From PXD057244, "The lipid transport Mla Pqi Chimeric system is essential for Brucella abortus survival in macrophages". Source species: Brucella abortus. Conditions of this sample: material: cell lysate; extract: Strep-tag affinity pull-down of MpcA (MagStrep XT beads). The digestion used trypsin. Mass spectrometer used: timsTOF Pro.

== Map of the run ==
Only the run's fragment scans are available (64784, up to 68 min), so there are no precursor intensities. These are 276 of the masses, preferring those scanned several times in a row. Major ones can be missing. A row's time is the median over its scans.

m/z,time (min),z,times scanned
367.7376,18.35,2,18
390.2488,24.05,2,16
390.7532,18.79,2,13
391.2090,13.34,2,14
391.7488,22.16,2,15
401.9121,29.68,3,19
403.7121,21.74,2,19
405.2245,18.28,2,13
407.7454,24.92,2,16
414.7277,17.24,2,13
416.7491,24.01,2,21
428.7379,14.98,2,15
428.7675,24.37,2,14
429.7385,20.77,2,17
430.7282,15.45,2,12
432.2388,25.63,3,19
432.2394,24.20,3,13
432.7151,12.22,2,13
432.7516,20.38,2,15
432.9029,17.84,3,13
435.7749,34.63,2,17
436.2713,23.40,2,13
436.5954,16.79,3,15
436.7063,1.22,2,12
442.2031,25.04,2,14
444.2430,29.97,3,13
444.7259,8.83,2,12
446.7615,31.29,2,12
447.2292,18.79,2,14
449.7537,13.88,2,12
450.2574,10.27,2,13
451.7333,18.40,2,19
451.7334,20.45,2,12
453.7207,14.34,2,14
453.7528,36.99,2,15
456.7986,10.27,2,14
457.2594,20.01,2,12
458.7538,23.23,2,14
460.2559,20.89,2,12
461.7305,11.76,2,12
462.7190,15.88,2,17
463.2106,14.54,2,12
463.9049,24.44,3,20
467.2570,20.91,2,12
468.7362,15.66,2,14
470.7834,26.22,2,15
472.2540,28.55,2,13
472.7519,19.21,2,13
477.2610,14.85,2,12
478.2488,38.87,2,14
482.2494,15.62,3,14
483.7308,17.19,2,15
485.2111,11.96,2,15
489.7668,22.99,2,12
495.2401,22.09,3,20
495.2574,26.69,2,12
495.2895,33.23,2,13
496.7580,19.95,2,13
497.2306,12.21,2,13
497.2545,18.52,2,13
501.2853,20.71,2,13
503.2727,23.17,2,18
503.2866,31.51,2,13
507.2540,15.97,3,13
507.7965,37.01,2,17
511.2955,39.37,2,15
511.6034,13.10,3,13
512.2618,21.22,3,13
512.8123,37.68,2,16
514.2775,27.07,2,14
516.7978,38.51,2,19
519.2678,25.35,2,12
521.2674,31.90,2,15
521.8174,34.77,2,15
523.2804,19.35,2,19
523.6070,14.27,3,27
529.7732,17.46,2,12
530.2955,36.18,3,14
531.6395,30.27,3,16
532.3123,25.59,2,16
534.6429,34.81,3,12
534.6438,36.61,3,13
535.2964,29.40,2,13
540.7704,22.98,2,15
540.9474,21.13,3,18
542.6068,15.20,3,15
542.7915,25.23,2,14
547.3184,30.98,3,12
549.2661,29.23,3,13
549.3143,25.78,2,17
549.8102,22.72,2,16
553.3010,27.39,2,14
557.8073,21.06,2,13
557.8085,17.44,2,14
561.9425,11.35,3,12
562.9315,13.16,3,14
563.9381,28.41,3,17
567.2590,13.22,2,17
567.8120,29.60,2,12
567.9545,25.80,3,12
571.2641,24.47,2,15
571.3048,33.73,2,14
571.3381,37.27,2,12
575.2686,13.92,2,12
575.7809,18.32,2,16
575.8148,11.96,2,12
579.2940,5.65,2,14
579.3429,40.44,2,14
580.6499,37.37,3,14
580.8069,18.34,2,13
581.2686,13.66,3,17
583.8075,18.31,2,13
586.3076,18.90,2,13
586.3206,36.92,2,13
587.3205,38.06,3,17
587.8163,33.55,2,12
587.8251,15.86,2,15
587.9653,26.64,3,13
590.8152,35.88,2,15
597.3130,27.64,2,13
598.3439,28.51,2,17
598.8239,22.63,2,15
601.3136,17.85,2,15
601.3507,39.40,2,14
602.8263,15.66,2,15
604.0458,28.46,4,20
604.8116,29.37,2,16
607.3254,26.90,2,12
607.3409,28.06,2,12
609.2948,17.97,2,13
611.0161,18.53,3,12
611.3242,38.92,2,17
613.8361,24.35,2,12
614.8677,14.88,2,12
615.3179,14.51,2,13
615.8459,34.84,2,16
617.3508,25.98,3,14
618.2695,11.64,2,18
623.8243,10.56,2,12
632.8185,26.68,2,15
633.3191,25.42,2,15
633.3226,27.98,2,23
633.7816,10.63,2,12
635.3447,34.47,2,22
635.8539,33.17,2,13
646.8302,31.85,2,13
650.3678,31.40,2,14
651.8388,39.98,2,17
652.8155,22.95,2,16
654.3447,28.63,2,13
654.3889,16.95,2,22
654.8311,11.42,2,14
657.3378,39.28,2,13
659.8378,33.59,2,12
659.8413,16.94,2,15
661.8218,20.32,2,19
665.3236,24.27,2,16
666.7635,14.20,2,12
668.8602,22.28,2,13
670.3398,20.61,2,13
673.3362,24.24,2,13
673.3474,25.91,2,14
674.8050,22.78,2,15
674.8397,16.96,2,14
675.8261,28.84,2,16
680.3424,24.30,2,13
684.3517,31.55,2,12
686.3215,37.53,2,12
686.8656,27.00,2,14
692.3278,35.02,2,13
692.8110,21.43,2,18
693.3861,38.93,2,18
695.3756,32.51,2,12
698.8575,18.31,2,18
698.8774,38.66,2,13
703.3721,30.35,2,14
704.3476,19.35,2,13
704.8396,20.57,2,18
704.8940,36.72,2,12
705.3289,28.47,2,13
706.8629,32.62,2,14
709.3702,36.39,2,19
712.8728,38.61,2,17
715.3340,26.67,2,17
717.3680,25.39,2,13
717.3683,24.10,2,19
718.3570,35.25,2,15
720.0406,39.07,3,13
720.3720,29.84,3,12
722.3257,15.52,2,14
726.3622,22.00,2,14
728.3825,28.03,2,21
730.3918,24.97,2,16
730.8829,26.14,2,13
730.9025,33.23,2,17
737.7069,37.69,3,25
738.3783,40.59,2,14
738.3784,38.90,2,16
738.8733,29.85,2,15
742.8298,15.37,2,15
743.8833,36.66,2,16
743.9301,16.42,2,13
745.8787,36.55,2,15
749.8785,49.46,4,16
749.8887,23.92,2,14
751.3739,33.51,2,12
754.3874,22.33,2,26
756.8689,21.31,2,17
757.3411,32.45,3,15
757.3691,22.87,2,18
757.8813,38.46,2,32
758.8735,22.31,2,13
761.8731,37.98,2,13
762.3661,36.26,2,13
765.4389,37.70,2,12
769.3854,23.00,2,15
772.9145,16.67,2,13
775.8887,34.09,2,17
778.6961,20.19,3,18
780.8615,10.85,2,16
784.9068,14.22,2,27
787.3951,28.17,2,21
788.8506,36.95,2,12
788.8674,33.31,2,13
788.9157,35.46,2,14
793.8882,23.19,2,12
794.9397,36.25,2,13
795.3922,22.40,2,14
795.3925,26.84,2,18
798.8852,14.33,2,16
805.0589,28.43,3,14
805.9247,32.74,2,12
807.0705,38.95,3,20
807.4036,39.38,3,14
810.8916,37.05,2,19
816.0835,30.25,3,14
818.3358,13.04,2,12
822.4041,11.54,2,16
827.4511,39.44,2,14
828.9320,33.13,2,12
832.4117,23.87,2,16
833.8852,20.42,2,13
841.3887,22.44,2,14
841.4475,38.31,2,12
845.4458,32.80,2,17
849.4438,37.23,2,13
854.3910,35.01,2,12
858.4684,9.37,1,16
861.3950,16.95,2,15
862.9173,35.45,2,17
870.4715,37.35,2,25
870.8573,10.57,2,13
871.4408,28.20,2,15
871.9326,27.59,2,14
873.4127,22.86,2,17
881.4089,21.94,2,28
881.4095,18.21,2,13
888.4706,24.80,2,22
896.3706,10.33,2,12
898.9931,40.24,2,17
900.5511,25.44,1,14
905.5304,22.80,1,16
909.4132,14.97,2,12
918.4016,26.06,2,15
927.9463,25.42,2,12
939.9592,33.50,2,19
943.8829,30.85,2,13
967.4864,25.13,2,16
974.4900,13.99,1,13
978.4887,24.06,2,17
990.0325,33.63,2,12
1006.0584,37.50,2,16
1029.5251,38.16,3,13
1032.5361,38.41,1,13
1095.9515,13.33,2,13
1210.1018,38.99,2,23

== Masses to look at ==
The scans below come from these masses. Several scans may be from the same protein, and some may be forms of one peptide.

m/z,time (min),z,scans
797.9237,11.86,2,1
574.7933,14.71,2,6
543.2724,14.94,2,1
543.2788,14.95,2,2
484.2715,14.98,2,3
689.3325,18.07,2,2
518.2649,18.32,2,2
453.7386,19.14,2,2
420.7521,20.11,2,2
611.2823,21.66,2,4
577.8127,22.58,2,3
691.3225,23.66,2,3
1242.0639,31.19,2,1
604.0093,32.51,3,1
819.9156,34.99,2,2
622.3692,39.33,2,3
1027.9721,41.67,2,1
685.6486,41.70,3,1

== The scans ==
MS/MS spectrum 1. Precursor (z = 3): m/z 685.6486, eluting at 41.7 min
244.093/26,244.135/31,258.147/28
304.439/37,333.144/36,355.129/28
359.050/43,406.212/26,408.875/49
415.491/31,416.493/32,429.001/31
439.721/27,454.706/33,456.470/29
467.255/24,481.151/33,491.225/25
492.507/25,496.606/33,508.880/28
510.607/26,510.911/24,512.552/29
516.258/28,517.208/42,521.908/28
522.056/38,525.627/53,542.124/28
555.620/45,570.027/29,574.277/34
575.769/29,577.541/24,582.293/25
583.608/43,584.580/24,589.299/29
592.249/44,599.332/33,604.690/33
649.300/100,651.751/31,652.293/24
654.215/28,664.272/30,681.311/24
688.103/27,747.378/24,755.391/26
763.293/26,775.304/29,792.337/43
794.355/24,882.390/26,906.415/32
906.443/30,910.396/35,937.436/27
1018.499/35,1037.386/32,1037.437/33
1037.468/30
Explained peaks: 406.212 -> y3+ | 649.300 -> y5+ | 454.706 -> y7++ | 1037.437 -> y8+ | 575.769 -> y9++ | 517.208 -> b5+ | 664.272 -> b6+ | 792.337 -> b7+ | 1018.499 -> b9+ | 258.147 -> y2-NH3+ | 516.258 -> y4-H2O+ | 775.304 -> b7-NH3+
Peptide matches:
- AEAMNFQILEMQDQMQK, 99%

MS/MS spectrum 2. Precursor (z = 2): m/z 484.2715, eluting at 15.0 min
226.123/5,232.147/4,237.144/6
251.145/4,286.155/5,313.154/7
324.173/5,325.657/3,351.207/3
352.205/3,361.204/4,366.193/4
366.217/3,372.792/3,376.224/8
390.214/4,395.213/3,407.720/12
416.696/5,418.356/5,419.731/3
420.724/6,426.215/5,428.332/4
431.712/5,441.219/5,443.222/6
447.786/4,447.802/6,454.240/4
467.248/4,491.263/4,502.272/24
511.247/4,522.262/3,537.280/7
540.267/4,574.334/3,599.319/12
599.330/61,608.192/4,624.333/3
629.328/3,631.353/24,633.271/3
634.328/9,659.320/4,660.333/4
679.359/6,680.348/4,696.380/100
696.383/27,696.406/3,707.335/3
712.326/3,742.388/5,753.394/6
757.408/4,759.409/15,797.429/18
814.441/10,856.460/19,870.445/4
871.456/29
Explained peaks: 502.272 -> y4+ | 599.330 -> y5+ | 696.380 -> y6+ | 797.429 -> y7+ | 286.155 -> y2-NH3+ | 679.359 -> y6-NH3+ | 390.214 -> y7-H2O++ | 351.207 -> b4-H2O+
Peptide matches:
- GLTPPQAQR, 98%

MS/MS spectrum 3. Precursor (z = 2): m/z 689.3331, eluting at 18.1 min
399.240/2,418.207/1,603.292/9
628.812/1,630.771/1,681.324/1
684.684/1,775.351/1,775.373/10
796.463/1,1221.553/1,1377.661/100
Explained peaks: 775.373 -> y7+ | 1221.553 -> y11+ | 603.292 -> b5+ | 1377.661 -> precursor+
Peptide matches:
- RYPADPMTAEAR, 60%

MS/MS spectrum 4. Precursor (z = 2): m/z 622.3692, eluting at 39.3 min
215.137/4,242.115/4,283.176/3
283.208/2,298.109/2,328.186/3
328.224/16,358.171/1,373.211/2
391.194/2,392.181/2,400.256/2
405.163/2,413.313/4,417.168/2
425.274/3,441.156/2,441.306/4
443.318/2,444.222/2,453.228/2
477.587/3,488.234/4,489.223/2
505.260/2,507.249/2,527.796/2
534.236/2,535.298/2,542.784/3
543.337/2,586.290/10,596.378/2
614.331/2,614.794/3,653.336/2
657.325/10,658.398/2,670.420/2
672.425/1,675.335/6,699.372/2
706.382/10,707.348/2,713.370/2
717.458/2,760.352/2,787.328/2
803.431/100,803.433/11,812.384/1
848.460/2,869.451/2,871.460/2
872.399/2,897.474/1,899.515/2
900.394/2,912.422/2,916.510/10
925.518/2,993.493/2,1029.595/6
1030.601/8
Explained peaks: 706.382 -> y6+ | 803.431 -> y7+ | 916.510 -> y8+ | 1029.595 -> y9+ | 215.137 -> b2+ | 328.224 -> b3+ | 441.306 -> b4+ | 413.313 -> a4+ | 392.181 -> int(YEV) | 586.290 -> int(PPYEV) | 657.325 -> int(PPYEVA)
Peptide matches:
- TLLIPPYEVAK, 90%

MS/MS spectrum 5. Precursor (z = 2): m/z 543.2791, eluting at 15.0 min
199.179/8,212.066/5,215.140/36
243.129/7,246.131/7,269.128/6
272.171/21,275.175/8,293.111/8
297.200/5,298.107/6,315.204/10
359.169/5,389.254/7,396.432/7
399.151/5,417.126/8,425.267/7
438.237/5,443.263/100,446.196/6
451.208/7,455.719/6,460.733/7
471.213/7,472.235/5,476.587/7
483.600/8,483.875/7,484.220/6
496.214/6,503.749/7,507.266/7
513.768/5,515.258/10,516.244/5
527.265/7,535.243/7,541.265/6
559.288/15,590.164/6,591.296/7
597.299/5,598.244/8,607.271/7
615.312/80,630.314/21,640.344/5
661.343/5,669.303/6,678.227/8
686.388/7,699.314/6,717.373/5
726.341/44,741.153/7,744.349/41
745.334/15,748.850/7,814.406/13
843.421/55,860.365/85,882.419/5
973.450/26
Explained peaks: 275.175 -> y2+ | 443.263 -> y4+ | 615.312 -> y6+ | 744.349 -> y7+ | 843.421 -> y8+ | 541.265 -> y5-NH3+ | 597.299 -> y6-H2O+ | 726.341 -> y7-H2O+ | 215.140 -> a2+ | 399.151 -> int(EGDP)
Peptide matches:
- ELVEGDPAQK, 99%
Likely also present: ILDDGEEPAK (2+, m/z 543.77): 315.204 -> y3+ | 630.314 -> y6+ | 745.334 -> y7+ | 860.365 -> y8+ | 973.450 -> y9+

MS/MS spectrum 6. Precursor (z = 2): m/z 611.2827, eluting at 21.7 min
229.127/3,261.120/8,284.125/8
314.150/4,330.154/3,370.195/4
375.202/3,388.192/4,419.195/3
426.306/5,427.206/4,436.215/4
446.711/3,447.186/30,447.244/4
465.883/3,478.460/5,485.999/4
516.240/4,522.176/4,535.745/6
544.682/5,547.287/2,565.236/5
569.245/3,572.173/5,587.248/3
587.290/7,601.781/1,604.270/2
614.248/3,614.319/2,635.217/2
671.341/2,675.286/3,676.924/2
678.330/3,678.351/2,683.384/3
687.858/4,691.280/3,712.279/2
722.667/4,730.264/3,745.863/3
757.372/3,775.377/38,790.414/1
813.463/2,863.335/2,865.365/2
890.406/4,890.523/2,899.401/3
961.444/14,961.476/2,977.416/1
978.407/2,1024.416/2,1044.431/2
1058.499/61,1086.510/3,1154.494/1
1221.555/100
Explained peaks: 375.202 -> y3+ | 547.287 -> y5+ | 678.330 -> y6+ | 775.377 -> y7+ | 388.192 -> y7++ | 890.406 -> y8+ | 961.444 -> y9+ | 1058.499 -> y10+ | 261.120 -> b2+ | 447.186 -> b4+ | 675.286 -> b6+ | 229.127 -> y2-NH3+ | 757.372 -> y7-H2O+ | 314.150 -> b3-H2O+ | 419.195 -> a4+ | 1221.555 -> precursor+ | 284.125 -> int(PAD)
Peptide matches:
- YPADPMTAEAR, 99%

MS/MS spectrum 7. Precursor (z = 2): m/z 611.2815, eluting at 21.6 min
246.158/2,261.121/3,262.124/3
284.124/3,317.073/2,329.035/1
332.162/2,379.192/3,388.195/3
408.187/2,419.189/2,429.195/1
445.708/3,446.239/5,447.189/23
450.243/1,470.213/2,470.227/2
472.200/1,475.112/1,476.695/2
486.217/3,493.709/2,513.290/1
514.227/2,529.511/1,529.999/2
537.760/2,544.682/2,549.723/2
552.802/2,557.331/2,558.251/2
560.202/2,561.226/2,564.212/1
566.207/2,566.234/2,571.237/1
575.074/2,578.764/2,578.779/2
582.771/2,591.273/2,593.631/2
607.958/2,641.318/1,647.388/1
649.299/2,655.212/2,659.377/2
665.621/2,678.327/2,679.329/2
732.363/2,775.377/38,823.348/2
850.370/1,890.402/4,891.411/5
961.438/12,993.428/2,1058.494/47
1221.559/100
Same precursor as scan 6 and at about the same time. Recurring here: scan 6's b2+, b4+, y6+, y7+, y7++, y8+, y9+ and y10+.
Explained peaks: 246.158 -> y2+ | 446.239 -> y4+ | 678.327 -> y6+ | 775.377 -> y7+ | 388.195 -> y7++ | 890.402 -> y8+ | 445.708 -> y8++ | 961.438 -> y9+ | 1058.494 -> y10+ | 261.121 -> b2+ | 332.162 -> b3+ | 447.189 -> b4+ | 379.192 -> y7-H2O++ | 1221.559 -> precursor+ | 284.124 -> int(PAD)
Peptide matches:
- YPADPMTAEAR, 99%

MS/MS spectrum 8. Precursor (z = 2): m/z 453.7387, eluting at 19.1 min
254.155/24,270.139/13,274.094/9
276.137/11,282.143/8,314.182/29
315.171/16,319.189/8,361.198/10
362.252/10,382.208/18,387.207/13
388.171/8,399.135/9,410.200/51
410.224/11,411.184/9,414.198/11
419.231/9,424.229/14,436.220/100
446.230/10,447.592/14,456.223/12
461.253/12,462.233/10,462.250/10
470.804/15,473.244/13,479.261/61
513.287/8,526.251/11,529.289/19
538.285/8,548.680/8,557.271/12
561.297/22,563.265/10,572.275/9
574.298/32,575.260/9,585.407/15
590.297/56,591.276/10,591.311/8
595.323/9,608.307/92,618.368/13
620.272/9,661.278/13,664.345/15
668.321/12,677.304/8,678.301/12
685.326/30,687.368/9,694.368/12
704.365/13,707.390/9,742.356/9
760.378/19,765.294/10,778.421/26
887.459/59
Explained peaks: 479.261 -> y4+ | 608.307 -> y5+ | 361.198 -> y6++ | 778.421 -> y7+ | 314.182 -> y3-H2O+ | 315.171 -> y3-NH3+ | 461.253 -> y4-H2O+ | 462.233 -> y4-NH3+ | 590.297 -> y5-H2O+ | 591.276 -> y5-NH3+ | 704.365 -> y6-NH3+ | 282.143 -> b3-NH3+ | 410.200 -> b4-H2O+ | 411.184 -> b4-NH3+ | 557.271 -> b5-H2O+ | 685.326 -> b6-H2O+ | 742.356 -> b7-H2O+
Peptide matches:
- QGLEFQGK, 99%

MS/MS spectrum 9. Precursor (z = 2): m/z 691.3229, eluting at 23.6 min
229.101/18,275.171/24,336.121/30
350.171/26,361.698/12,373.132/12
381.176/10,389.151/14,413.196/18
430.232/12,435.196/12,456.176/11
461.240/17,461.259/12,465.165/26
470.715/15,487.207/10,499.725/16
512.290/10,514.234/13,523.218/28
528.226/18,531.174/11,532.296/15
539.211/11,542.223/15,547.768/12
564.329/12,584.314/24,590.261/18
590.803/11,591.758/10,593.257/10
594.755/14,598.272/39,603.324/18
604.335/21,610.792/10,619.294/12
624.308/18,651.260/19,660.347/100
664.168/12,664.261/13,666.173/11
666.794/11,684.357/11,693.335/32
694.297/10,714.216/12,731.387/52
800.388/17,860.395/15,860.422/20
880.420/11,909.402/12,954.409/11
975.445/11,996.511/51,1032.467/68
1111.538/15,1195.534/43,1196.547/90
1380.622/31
Explained peaks: 275.171 -> y2+ | 461.259 -> y3+ | 532.296 -> y4+ | 603.324 -> y5+ | 660.347 -> y6+ | 731.387 -> y7+ | 860.422 -> y8+ | 975.445 -> y9+ | 1032.467 -> y10+ | 1195.534 -> y11+ | 598.272 -> y11++ | 350.171 -> b3+ | 651.260 -> b6+ | 336.121 -> int(YGD)
Peptide matches:
- SVYGDEAGAAWQK, 99%

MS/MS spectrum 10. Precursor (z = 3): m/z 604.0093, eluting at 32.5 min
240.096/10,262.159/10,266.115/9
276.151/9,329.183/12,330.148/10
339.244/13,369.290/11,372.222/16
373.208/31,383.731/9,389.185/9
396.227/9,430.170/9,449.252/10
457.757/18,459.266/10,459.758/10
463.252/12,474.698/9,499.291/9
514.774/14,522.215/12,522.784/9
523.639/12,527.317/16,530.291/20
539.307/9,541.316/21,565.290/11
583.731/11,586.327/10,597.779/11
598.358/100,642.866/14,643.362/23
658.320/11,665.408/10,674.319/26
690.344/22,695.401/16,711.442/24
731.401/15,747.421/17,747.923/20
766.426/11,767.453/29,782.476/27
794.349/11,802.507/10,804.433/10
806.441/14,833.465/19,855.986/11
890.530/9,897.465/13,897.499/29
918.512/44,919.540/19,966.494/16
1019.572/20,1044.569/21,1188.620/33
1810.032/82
Explained peaks: 276.151 -> y2+ | 373.208 -> y3+ | 598.358 -> y5+ | 711.442 -> y6+ | 782.476 -> y7+ | 897.499 -> y8+ | 449.252 -> y8++ | 1044.569 -> y9+ | 522.784 -> y9++ | 747.421 -> y14++ | 541.316 -> y15+++ | 527.317 -> b5+ | 695.401 -> b7+ | 383.731 -> b8++ | 514.774 -> b10++ | 396.227 -> b4-H2O+ | 747.923 -> y14++ M+1
Peptide matches:
- TSKPLPAAFDALPKPEK, 99%

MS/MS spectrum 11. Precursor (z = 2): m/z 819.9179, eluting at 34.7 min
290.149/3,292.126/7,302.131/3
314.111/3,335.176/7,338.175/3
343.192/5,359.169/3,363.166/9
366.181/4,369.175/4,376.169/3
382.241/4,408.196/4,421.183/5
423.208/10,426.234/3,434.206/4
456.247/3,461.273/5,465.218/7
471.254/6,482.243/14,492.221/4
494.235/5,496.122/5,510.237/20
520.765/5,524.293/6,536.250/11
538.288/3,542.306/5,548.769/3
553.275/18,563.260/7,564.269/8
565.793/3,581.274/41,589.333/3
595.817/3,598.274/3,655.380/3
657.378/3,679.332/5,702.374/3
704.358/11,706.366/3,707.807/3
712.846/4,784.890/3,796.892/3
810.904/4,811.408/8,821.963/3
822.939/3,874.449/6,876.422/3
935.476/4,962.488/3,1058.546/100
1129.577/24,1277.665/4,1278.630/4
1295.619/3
Explained peaks: 461.273 -> y4+ | 589.333 -> y5+ | 704.358 -> y6+ | 874.449 -> y8+ | 1058.546 -> y10+ | 1129.577 -> y11+ | 363.166 -> b4+ | 510.237 -> b5+ | 581.274 -> b6+ | 935.476 -> b10+ | 343.192 -> y3-NH3+ | 520.765 -> y10-H2O++ | 492.221 -> b5-H2O+ | 563.260 -> b6-H2O+ | 482.243 -> a5+ | 553.275 -> a6+ | 810.904 -> precursor-H2O++ | 811.408 -> precursor-NH3++ | 366.181 -> int(FFA)
Peptide matches:
- ASGFFAPSGIDQTNVK, 90%

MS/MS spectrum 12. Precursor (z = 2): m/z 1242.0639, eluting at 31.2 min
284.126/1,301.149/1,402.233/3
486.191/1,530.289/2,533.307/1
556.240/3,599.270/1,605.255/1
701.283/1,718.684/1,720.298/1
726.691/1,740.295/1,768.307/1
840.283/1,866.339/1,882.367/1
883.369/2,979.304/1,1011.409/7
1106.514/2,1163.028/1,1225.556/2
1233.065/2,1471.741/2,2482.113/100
Explained peaks: -
Peptide matches: none found

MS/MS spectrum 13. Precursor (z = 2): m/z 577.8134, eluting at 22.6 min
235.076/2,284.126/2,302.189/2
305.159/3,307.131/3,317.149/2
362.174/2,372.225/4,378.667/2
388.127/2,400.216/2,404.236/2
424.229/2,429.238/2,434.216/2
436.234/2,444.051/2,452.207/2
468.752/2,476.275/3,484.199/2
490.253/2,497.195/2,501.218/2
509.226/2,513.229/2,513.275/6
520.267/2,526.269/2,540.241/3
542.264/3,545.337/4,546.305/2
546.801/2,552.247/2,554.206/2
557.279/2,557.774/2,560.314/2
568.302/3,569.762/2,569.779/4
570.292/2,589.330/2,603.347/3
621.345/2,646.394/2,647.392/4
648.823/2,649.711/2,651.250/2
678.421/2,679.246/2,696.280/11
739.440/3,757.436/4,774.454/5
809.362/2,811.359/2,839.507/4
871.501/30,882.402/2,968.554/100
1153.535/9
Explained peaks: 545.337 -> y5+ | 646.394 -> y6+ | 774.454 -> y7+ | 871.501 -> y8+ | 968.554 -> y9+ | 284.126 -> b3+ | 509.226 -> b5+ | 476.275 -> y9-NH3++
Peptide matches:
- GEPPQTLGSIR, 99%

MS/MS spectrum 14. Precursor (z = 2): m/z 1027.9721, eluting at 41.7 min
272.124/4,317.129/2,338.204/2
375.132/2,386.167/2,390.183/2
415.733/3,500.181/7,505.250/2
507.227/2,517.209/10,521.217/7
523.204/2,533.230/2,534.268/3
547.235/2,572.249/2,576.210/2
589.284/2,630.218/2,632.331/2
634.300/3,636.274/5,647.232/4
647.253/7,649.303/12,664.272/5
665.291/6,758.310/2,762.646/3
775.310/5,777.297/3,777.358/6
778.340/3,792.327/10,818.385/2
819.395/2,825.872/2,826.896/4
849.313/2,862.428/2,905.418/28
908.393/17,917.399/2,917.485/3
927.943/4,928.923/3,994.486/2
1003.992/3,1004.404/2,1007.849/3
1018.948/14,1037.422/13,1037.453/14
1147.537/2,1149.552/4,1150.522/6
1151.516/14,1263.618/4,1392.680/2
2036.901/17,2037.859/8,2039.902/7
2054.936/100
Same neutral mass as scan 1, in a different charge state and at about the same time. The peaks in common include that scan's b5+, b6+, b7+, y5+ and y8+.
Explained peaks: 534.268 -> y4+ | 649.303 -> y5+ | 777.358 -> y6+ | 908.393 -> y7+ | 1037.453 -> y8+ | 1150.522 -> y9+ | 1263.618 -> y10+ | 826.896 -> y13++ | 927.943 -> y15++ | 272.124 -> b3+ | 517.209 -> b5+ | 664.272 -> b6+ | 792.327 -> b7+ | 905.418 -> b8+ | 1147.537 -> b10+ | 818.385 -> y13-NH3++ | 500.181 -> b5-NH3+ | 647.253 -> b6-NH3+ | 775.310 -> b7-NH3+ | 1018.948 -> precursor-H2O++ | 2054.936 -> precursor+ | 317.129 -> int(AMN) | 375.132 -> int(MQD) | 521.217 -> int(MNFQ)
Peptide matches:
- AEAMNFQILEMQDQMQK, 99%

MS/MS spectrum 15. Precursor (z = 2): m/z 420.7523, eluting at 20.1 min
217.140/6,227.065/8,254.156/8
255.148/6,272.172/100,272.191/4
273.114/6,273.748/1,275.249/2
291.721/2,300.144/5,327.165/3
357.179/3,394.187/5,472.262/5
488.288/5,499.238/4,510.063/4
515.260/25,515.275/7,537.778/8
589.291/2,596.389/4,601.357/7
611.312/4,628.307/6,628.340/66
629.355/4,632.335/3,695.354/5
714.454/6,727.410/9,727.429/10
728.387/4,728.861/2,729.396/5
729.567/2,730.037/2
Explained peaks: 272.172 -> y2+ | 515.260 -> y4+ | 628.340 -> y5+ | 727.410 -> y6+ | 255.148 -> y2-NH3+ | 611.312 -> y5-NH3+ | 357.179 -> int(LQD)
Peptide matches:
- IVLQDPR, 99%

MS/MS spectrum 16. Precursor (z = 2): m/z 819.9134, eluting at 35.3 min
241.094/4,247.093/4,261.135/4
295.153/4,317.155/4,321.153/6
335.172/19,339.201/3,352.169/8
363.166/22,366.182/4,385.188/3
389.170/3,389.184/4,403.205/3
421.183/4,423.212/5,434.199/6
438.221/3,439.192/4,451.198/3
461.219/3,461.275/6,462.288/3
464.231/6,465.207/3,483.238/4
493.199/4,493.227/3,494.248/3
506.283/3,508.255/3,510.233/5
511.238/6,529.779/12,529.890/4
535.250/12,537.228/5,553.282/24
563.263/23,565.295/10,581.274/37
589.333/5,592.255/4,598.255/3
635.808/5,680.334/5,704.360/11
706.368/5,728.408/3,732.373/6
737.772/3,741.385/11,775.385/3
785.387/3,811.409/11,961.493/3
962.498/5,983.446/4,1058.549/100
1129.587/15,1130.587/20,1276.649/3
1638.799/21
Same precursor as scan 11. Recurring here: scan 11's b4+, b5+, b6+, y4+, y5+, y6+, y10+ and y11+.
Explained peaks: 461.275 -> y4+ | 589.333 -> y5+ | 704.360 -> y6+ | 961.493 -> y9+ | 1058.549 -> y10+ | 529.779 -> y10++ | 1129.587 -> y11+ | 565.295 -> y11++ | 1276.649 -> y12+ | 363.166 -> b4+ | 510.233 -> b5+ | 581.274 -> b6+ | 732.373 -> y14-NH3++ | 775.385 -> y15-H2O++ | 563.263 -> b6-H2O+ | 335.172 -> a4+ | 811.409 -> precursor-NH3++ | 366.182 -> int(FFA) | 1130.587 -> y11+ M+1
Peptide matches:
- ASGFFAPSGIDQTNVK, 90%

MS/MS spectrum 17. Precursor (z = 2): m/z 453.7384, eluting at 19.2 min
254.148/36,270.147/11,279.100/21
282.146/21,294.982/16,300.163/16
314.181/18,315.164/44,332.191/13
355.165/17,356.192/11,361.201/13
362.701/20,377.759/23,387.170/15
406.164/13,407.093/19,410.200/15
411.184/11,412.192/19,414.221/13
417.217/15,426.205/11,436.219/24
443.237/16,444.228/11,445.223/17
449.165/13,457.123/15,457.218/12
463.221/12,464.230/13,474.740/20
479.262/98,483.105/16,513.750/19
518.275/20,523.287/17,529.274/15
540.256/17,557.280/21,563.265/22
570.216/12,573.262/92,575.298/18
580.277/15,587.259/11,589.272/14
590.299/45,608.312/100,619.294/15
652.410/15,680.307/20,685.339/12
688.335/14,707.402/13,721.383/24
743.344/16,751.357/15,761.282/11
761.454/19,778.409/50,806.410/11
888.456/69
The same precursor as scan 8 and at about the same time. The peaks in common include that scan's y4+, y5+, y6++ and y7+.
Explained peaks: 332.191 -> y3+ | 479.262 -> y4+ | 608.312 -> y5+ | 721.383 -> y6+ | 361.201 -> y6++ | 778.409 -> y7+ | 314.181 -> y3-H2O+ | 315.164 -> y3-NH3+ | 590.299 -> y5-H2O+ | 282.146 -> b3-NH3+ | 410.200 -> b4-H2O+ | 411.184 -> b4-NH3+ | 557.280 -> b5-H2O+ | 685.339 -> b6-H2O+ | 743.344 -> b7-NH3+ | 445.223 -> precursor-NH3++
Peptide matches:
- QGLEFQGK, 99%

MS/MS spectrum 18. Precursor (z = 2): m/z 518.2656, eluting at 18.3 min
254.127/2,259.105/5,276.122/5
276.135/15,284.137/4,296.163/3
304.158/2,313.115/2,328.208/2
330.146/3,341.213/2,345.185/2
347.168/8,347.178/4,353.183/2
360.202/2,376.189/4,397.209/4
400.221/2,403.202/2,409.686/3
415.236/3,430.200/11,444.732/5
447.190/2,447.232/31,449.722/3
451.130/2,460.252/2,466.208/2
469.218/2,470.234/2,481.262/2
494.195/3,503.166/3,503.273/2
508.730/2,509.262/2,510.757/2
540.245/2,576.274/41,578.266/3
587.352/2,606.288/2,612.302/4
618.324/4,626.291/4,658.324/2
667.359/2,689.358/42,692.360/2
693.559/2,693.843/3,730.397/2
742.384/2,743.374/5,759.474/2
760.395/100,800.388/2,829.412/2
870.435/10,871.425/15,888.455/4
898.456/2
Explained peaks: 360.202 -> y4+ | 447.232 -> y5+ | 576.274 -> y6+ | 689.358 -> y7+ | 345.185 -> y7++ | 760.395 -> y8+ | 888.455 -> y9+ | 444.732 -> y9++ | 276.135 -> b2+ | 347.168 -> b3+ | 460.252 -> b4+ | 430.200 -> y5-NH3+ | 742.384 -> y8-H2O+ | 743.374 -> y8-NH3+ | 870.435 -> y9-H2O+ | 871.425 -> y9-NH3+ | 259.105 -> b2-NH3+ | 330.146 -> b3-NH3+ | 658.324 -> b6-H2O+ | 509.262 -> precursor-H2O++
Peptide matches:
- FQALESGGRA, 99%

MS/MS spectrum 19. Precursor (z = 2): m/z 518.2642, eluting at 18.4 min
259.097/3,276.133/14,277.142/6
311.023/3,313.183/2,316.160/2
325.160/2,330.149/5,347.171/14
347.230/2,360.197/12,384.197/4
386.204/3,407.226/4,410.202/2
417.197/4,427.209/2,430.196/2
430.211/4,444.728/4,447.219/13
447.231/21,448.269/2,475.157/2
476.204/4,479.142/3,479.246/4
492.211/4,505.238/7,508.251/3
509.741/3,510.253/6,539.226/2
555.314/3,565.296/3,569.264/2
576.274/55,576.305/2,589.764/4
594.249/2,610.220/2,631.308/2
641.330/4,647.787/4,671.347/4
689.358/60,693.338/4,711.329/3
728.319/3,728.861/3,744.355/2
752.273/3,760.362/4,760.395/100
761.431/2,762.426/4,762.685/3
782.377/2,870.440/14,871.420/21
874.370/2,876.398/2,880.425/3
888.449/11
The same precursor as scan 18 and at about the same time. Shared peaks include scan 18's b3+, y4+, y5+, y6+, y7+, y8+, y9+ and y9++.
Explained peaks: 360.197 -> y4+ | 447.231 -> y5+ | 576.274 -> y6+ | 689.358 -> y7+ | 760.395 -> y8+ | 888.449 -> y9+ | 444.728 -> y9++ | 276.133 -> b2+ | 347.171 -> b3+ | 430.211 -> y5-NH3+ | 671.347 -> y7-H2O+ | 870.440 -> y9-H2O+ | 871.420 -> y9-NH3+ | 330.149 -> b3-NH3+
Peptide matches:
- FQALESGGRA, 99%

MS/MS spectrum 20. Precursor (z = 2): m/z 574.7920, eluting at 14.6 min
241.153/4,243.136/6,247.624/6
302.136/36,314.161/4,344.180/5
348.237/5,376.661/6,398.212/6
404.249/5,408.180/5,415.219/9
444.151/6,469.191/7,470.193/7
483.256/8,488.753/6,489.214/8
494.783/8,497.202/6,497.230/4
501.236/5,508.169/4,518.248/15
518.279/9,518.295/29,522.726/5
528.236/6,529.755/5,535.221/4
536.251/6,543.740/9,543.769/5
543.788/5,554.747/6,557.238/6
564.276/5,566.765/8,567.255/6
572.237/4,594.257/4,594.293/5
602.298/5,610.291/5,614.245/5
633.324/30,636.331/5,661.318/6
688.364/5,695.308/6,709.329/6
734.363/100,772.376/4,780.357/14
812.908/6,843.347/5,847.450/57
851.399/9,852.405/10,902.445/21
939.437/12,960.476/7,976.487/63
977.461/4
Explained peaks: 633.324 -> y5+
Peptide matches:
- TLSDVGQIC(cam)R, 50%
- LMGLASNASER, 10%
Another sequence also explains some of the peaks.

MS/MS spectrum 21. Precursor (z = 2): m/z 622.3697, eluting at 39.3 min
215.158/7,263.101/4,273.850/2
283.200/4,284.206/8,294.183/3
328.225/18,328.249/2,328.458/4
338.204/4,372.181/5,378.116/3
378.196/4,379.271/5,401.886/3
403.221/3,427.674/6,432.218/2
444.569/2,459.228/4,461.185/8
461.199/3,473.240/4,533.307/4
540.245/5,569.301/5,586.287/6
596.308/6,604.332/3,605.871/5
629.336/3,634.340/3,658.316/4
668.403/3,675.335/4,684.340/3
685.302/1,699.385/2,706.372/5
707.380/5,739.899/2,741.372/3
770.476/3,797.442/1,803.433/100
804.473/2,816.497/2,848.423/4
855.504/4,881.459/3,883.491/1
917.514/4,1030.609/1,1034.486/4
The same precursor as scan 4 and at about the same time. Recurring here: scan 4's b3+, y6+ and y7+.
Explained peaks: 706.372 -> y6+ | 803.433 -> y7+ | 328.225 -> b3+ | 586.287 -> int(PPYEV)
Peptide matches:
- TLLIPPYEVAK, 90%

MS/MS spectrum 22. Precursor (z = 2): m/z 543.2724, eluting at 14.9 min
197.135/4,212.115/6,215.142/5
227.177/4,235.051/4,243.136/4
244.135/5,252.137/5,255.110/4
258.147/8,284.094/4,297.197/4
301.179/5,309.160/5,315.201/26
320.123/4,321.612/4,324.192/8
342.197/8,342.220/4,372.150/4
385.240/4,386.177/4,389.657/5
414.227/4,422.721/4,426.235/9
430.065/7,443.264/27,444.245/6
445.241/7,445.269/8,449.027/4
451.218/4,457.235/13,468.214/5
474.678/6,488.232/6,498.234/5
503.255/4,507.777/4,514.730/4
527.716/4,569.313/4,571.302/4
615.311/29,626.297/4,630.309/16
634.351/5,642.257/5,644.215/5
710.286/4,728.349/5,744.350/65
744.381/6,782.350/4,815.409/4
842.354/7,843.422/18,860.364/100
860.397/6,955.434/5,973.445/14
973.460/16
Same precursor as scan 5 and at about the same time. Recurring here: that scan's y4+, y6+, y7+ and y8+.
Explained peaks: 443.264 -> y4+ | 615.311 -> y6+ | 744.350 -> y7+ | 843.422 -> y8+ | 243.136 -> b2+ | 342.197 -> b3+ | 258.147 -> y2-NH3+ | 426.235 -> y4-NH3+ | 324.192 -> b3-H2O+ | 215.142 -> a2+
Peptide matches:
- ELVEGDPAQK, 90%
Likely also present: ILDDGEEPAK (2+, m/z 543.77): 227.177 -> b2+ | 315.201 -> y3+ | 444.245 -> y4+ | 630.309 -> y6+ | 860.364 -> y8+ | 973.445 -> y9+

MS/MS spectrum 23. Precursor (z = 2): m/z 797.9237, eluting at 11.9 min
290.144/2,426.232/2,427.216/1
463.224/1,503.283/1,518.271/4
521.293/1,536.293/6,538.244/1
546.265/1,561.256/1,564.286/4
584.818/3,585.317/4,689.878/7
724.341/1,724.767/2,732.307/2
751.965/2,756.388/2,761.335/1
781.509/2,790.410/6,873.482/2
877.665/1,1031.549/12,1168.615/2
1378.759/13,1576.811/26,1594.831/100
Explained peaks: 873.482 -> y7+ | 1031.549 -> y9+ | 1168.615 -> y10+ | 584.818 -> y10++ | 1378.759 -> y12+ | 689.878 -> y12++ | 427.216 -> b4+ | 564.286 -> b5+ | 546.265 -> b5-H2O+ | 1594.831 -> precursor+ | 585.317 -> y10++ M+1
Peptide matches:
- ESPLHGTQNTINKR, 90%

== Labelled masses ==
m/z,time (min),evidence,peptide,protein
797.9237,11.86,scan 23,ESPLHGTQNTINKR,"AVD of Gallus gallus, a contaminant"
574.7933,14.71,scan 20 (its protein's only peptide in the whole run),TLSDVGQIC(cam)R (only a guess),"Uncharacterized protein (Q57FC0), if the peptide is right (rests on one peptide)"
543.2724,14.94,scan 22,ELVEGDPAQK,thiB
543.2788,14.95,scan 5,ELVEGDPAQK,thiB
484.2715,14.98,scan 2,GLTPPQAQR,cpoB
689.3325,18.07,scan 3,RYPADPMTAEAR (uncertain),"cpoB, if the peptide is right"
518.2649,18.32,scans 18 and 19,FQALESGGRA,cpoB
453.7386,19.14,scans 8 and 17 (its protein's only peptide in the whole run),QGLEFQGK,"L,D-TPase catalytic domain-containing protein (Q57D03) (rests on one peptide)"
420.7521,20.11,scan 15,IVLQDPR,thiB
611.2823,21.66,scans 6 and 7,YPADPMTAEAR,cpoB
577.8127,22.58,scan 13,GEPPQTLGSIR,cpoB
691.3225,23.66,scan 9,SVYGDEAGAAWQK,thiB
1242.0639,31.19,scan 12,unassigned,-
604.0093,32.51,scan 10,TSKPLPAAFDALPKPEK,thiB
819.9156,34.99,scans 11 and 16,ASGFFAPSGIDQTNVK,thiB
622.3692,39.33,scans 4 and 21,TLLIPPYEVAK,thiB
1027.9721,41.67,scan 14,AEAMNFQILEMQDQMQK,cpoB
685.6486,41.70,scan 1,AEAMNFQILEMQDQMQK,cpoB

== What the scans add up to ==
- Scans 1, 2, 6, 7, 13, 14, 18 and 19: 5 peptides of Cell division coordinator CpoB (cpoB, Q57BI7). These scans cover residues 173-181, 215-231, 240-249, 309-319 and 394-404 of its 488 residues. Scan 3 may belong here too.
- Scans 4, 5, 9, 10, 11, 15, 16, 21 and 22: 6 peptides of Thiamine-binding periplasmic protein (thiB, Q57BC4). These scans cover residues 97-112, 148-164, 178-190 and 292-319 of its 334 residues.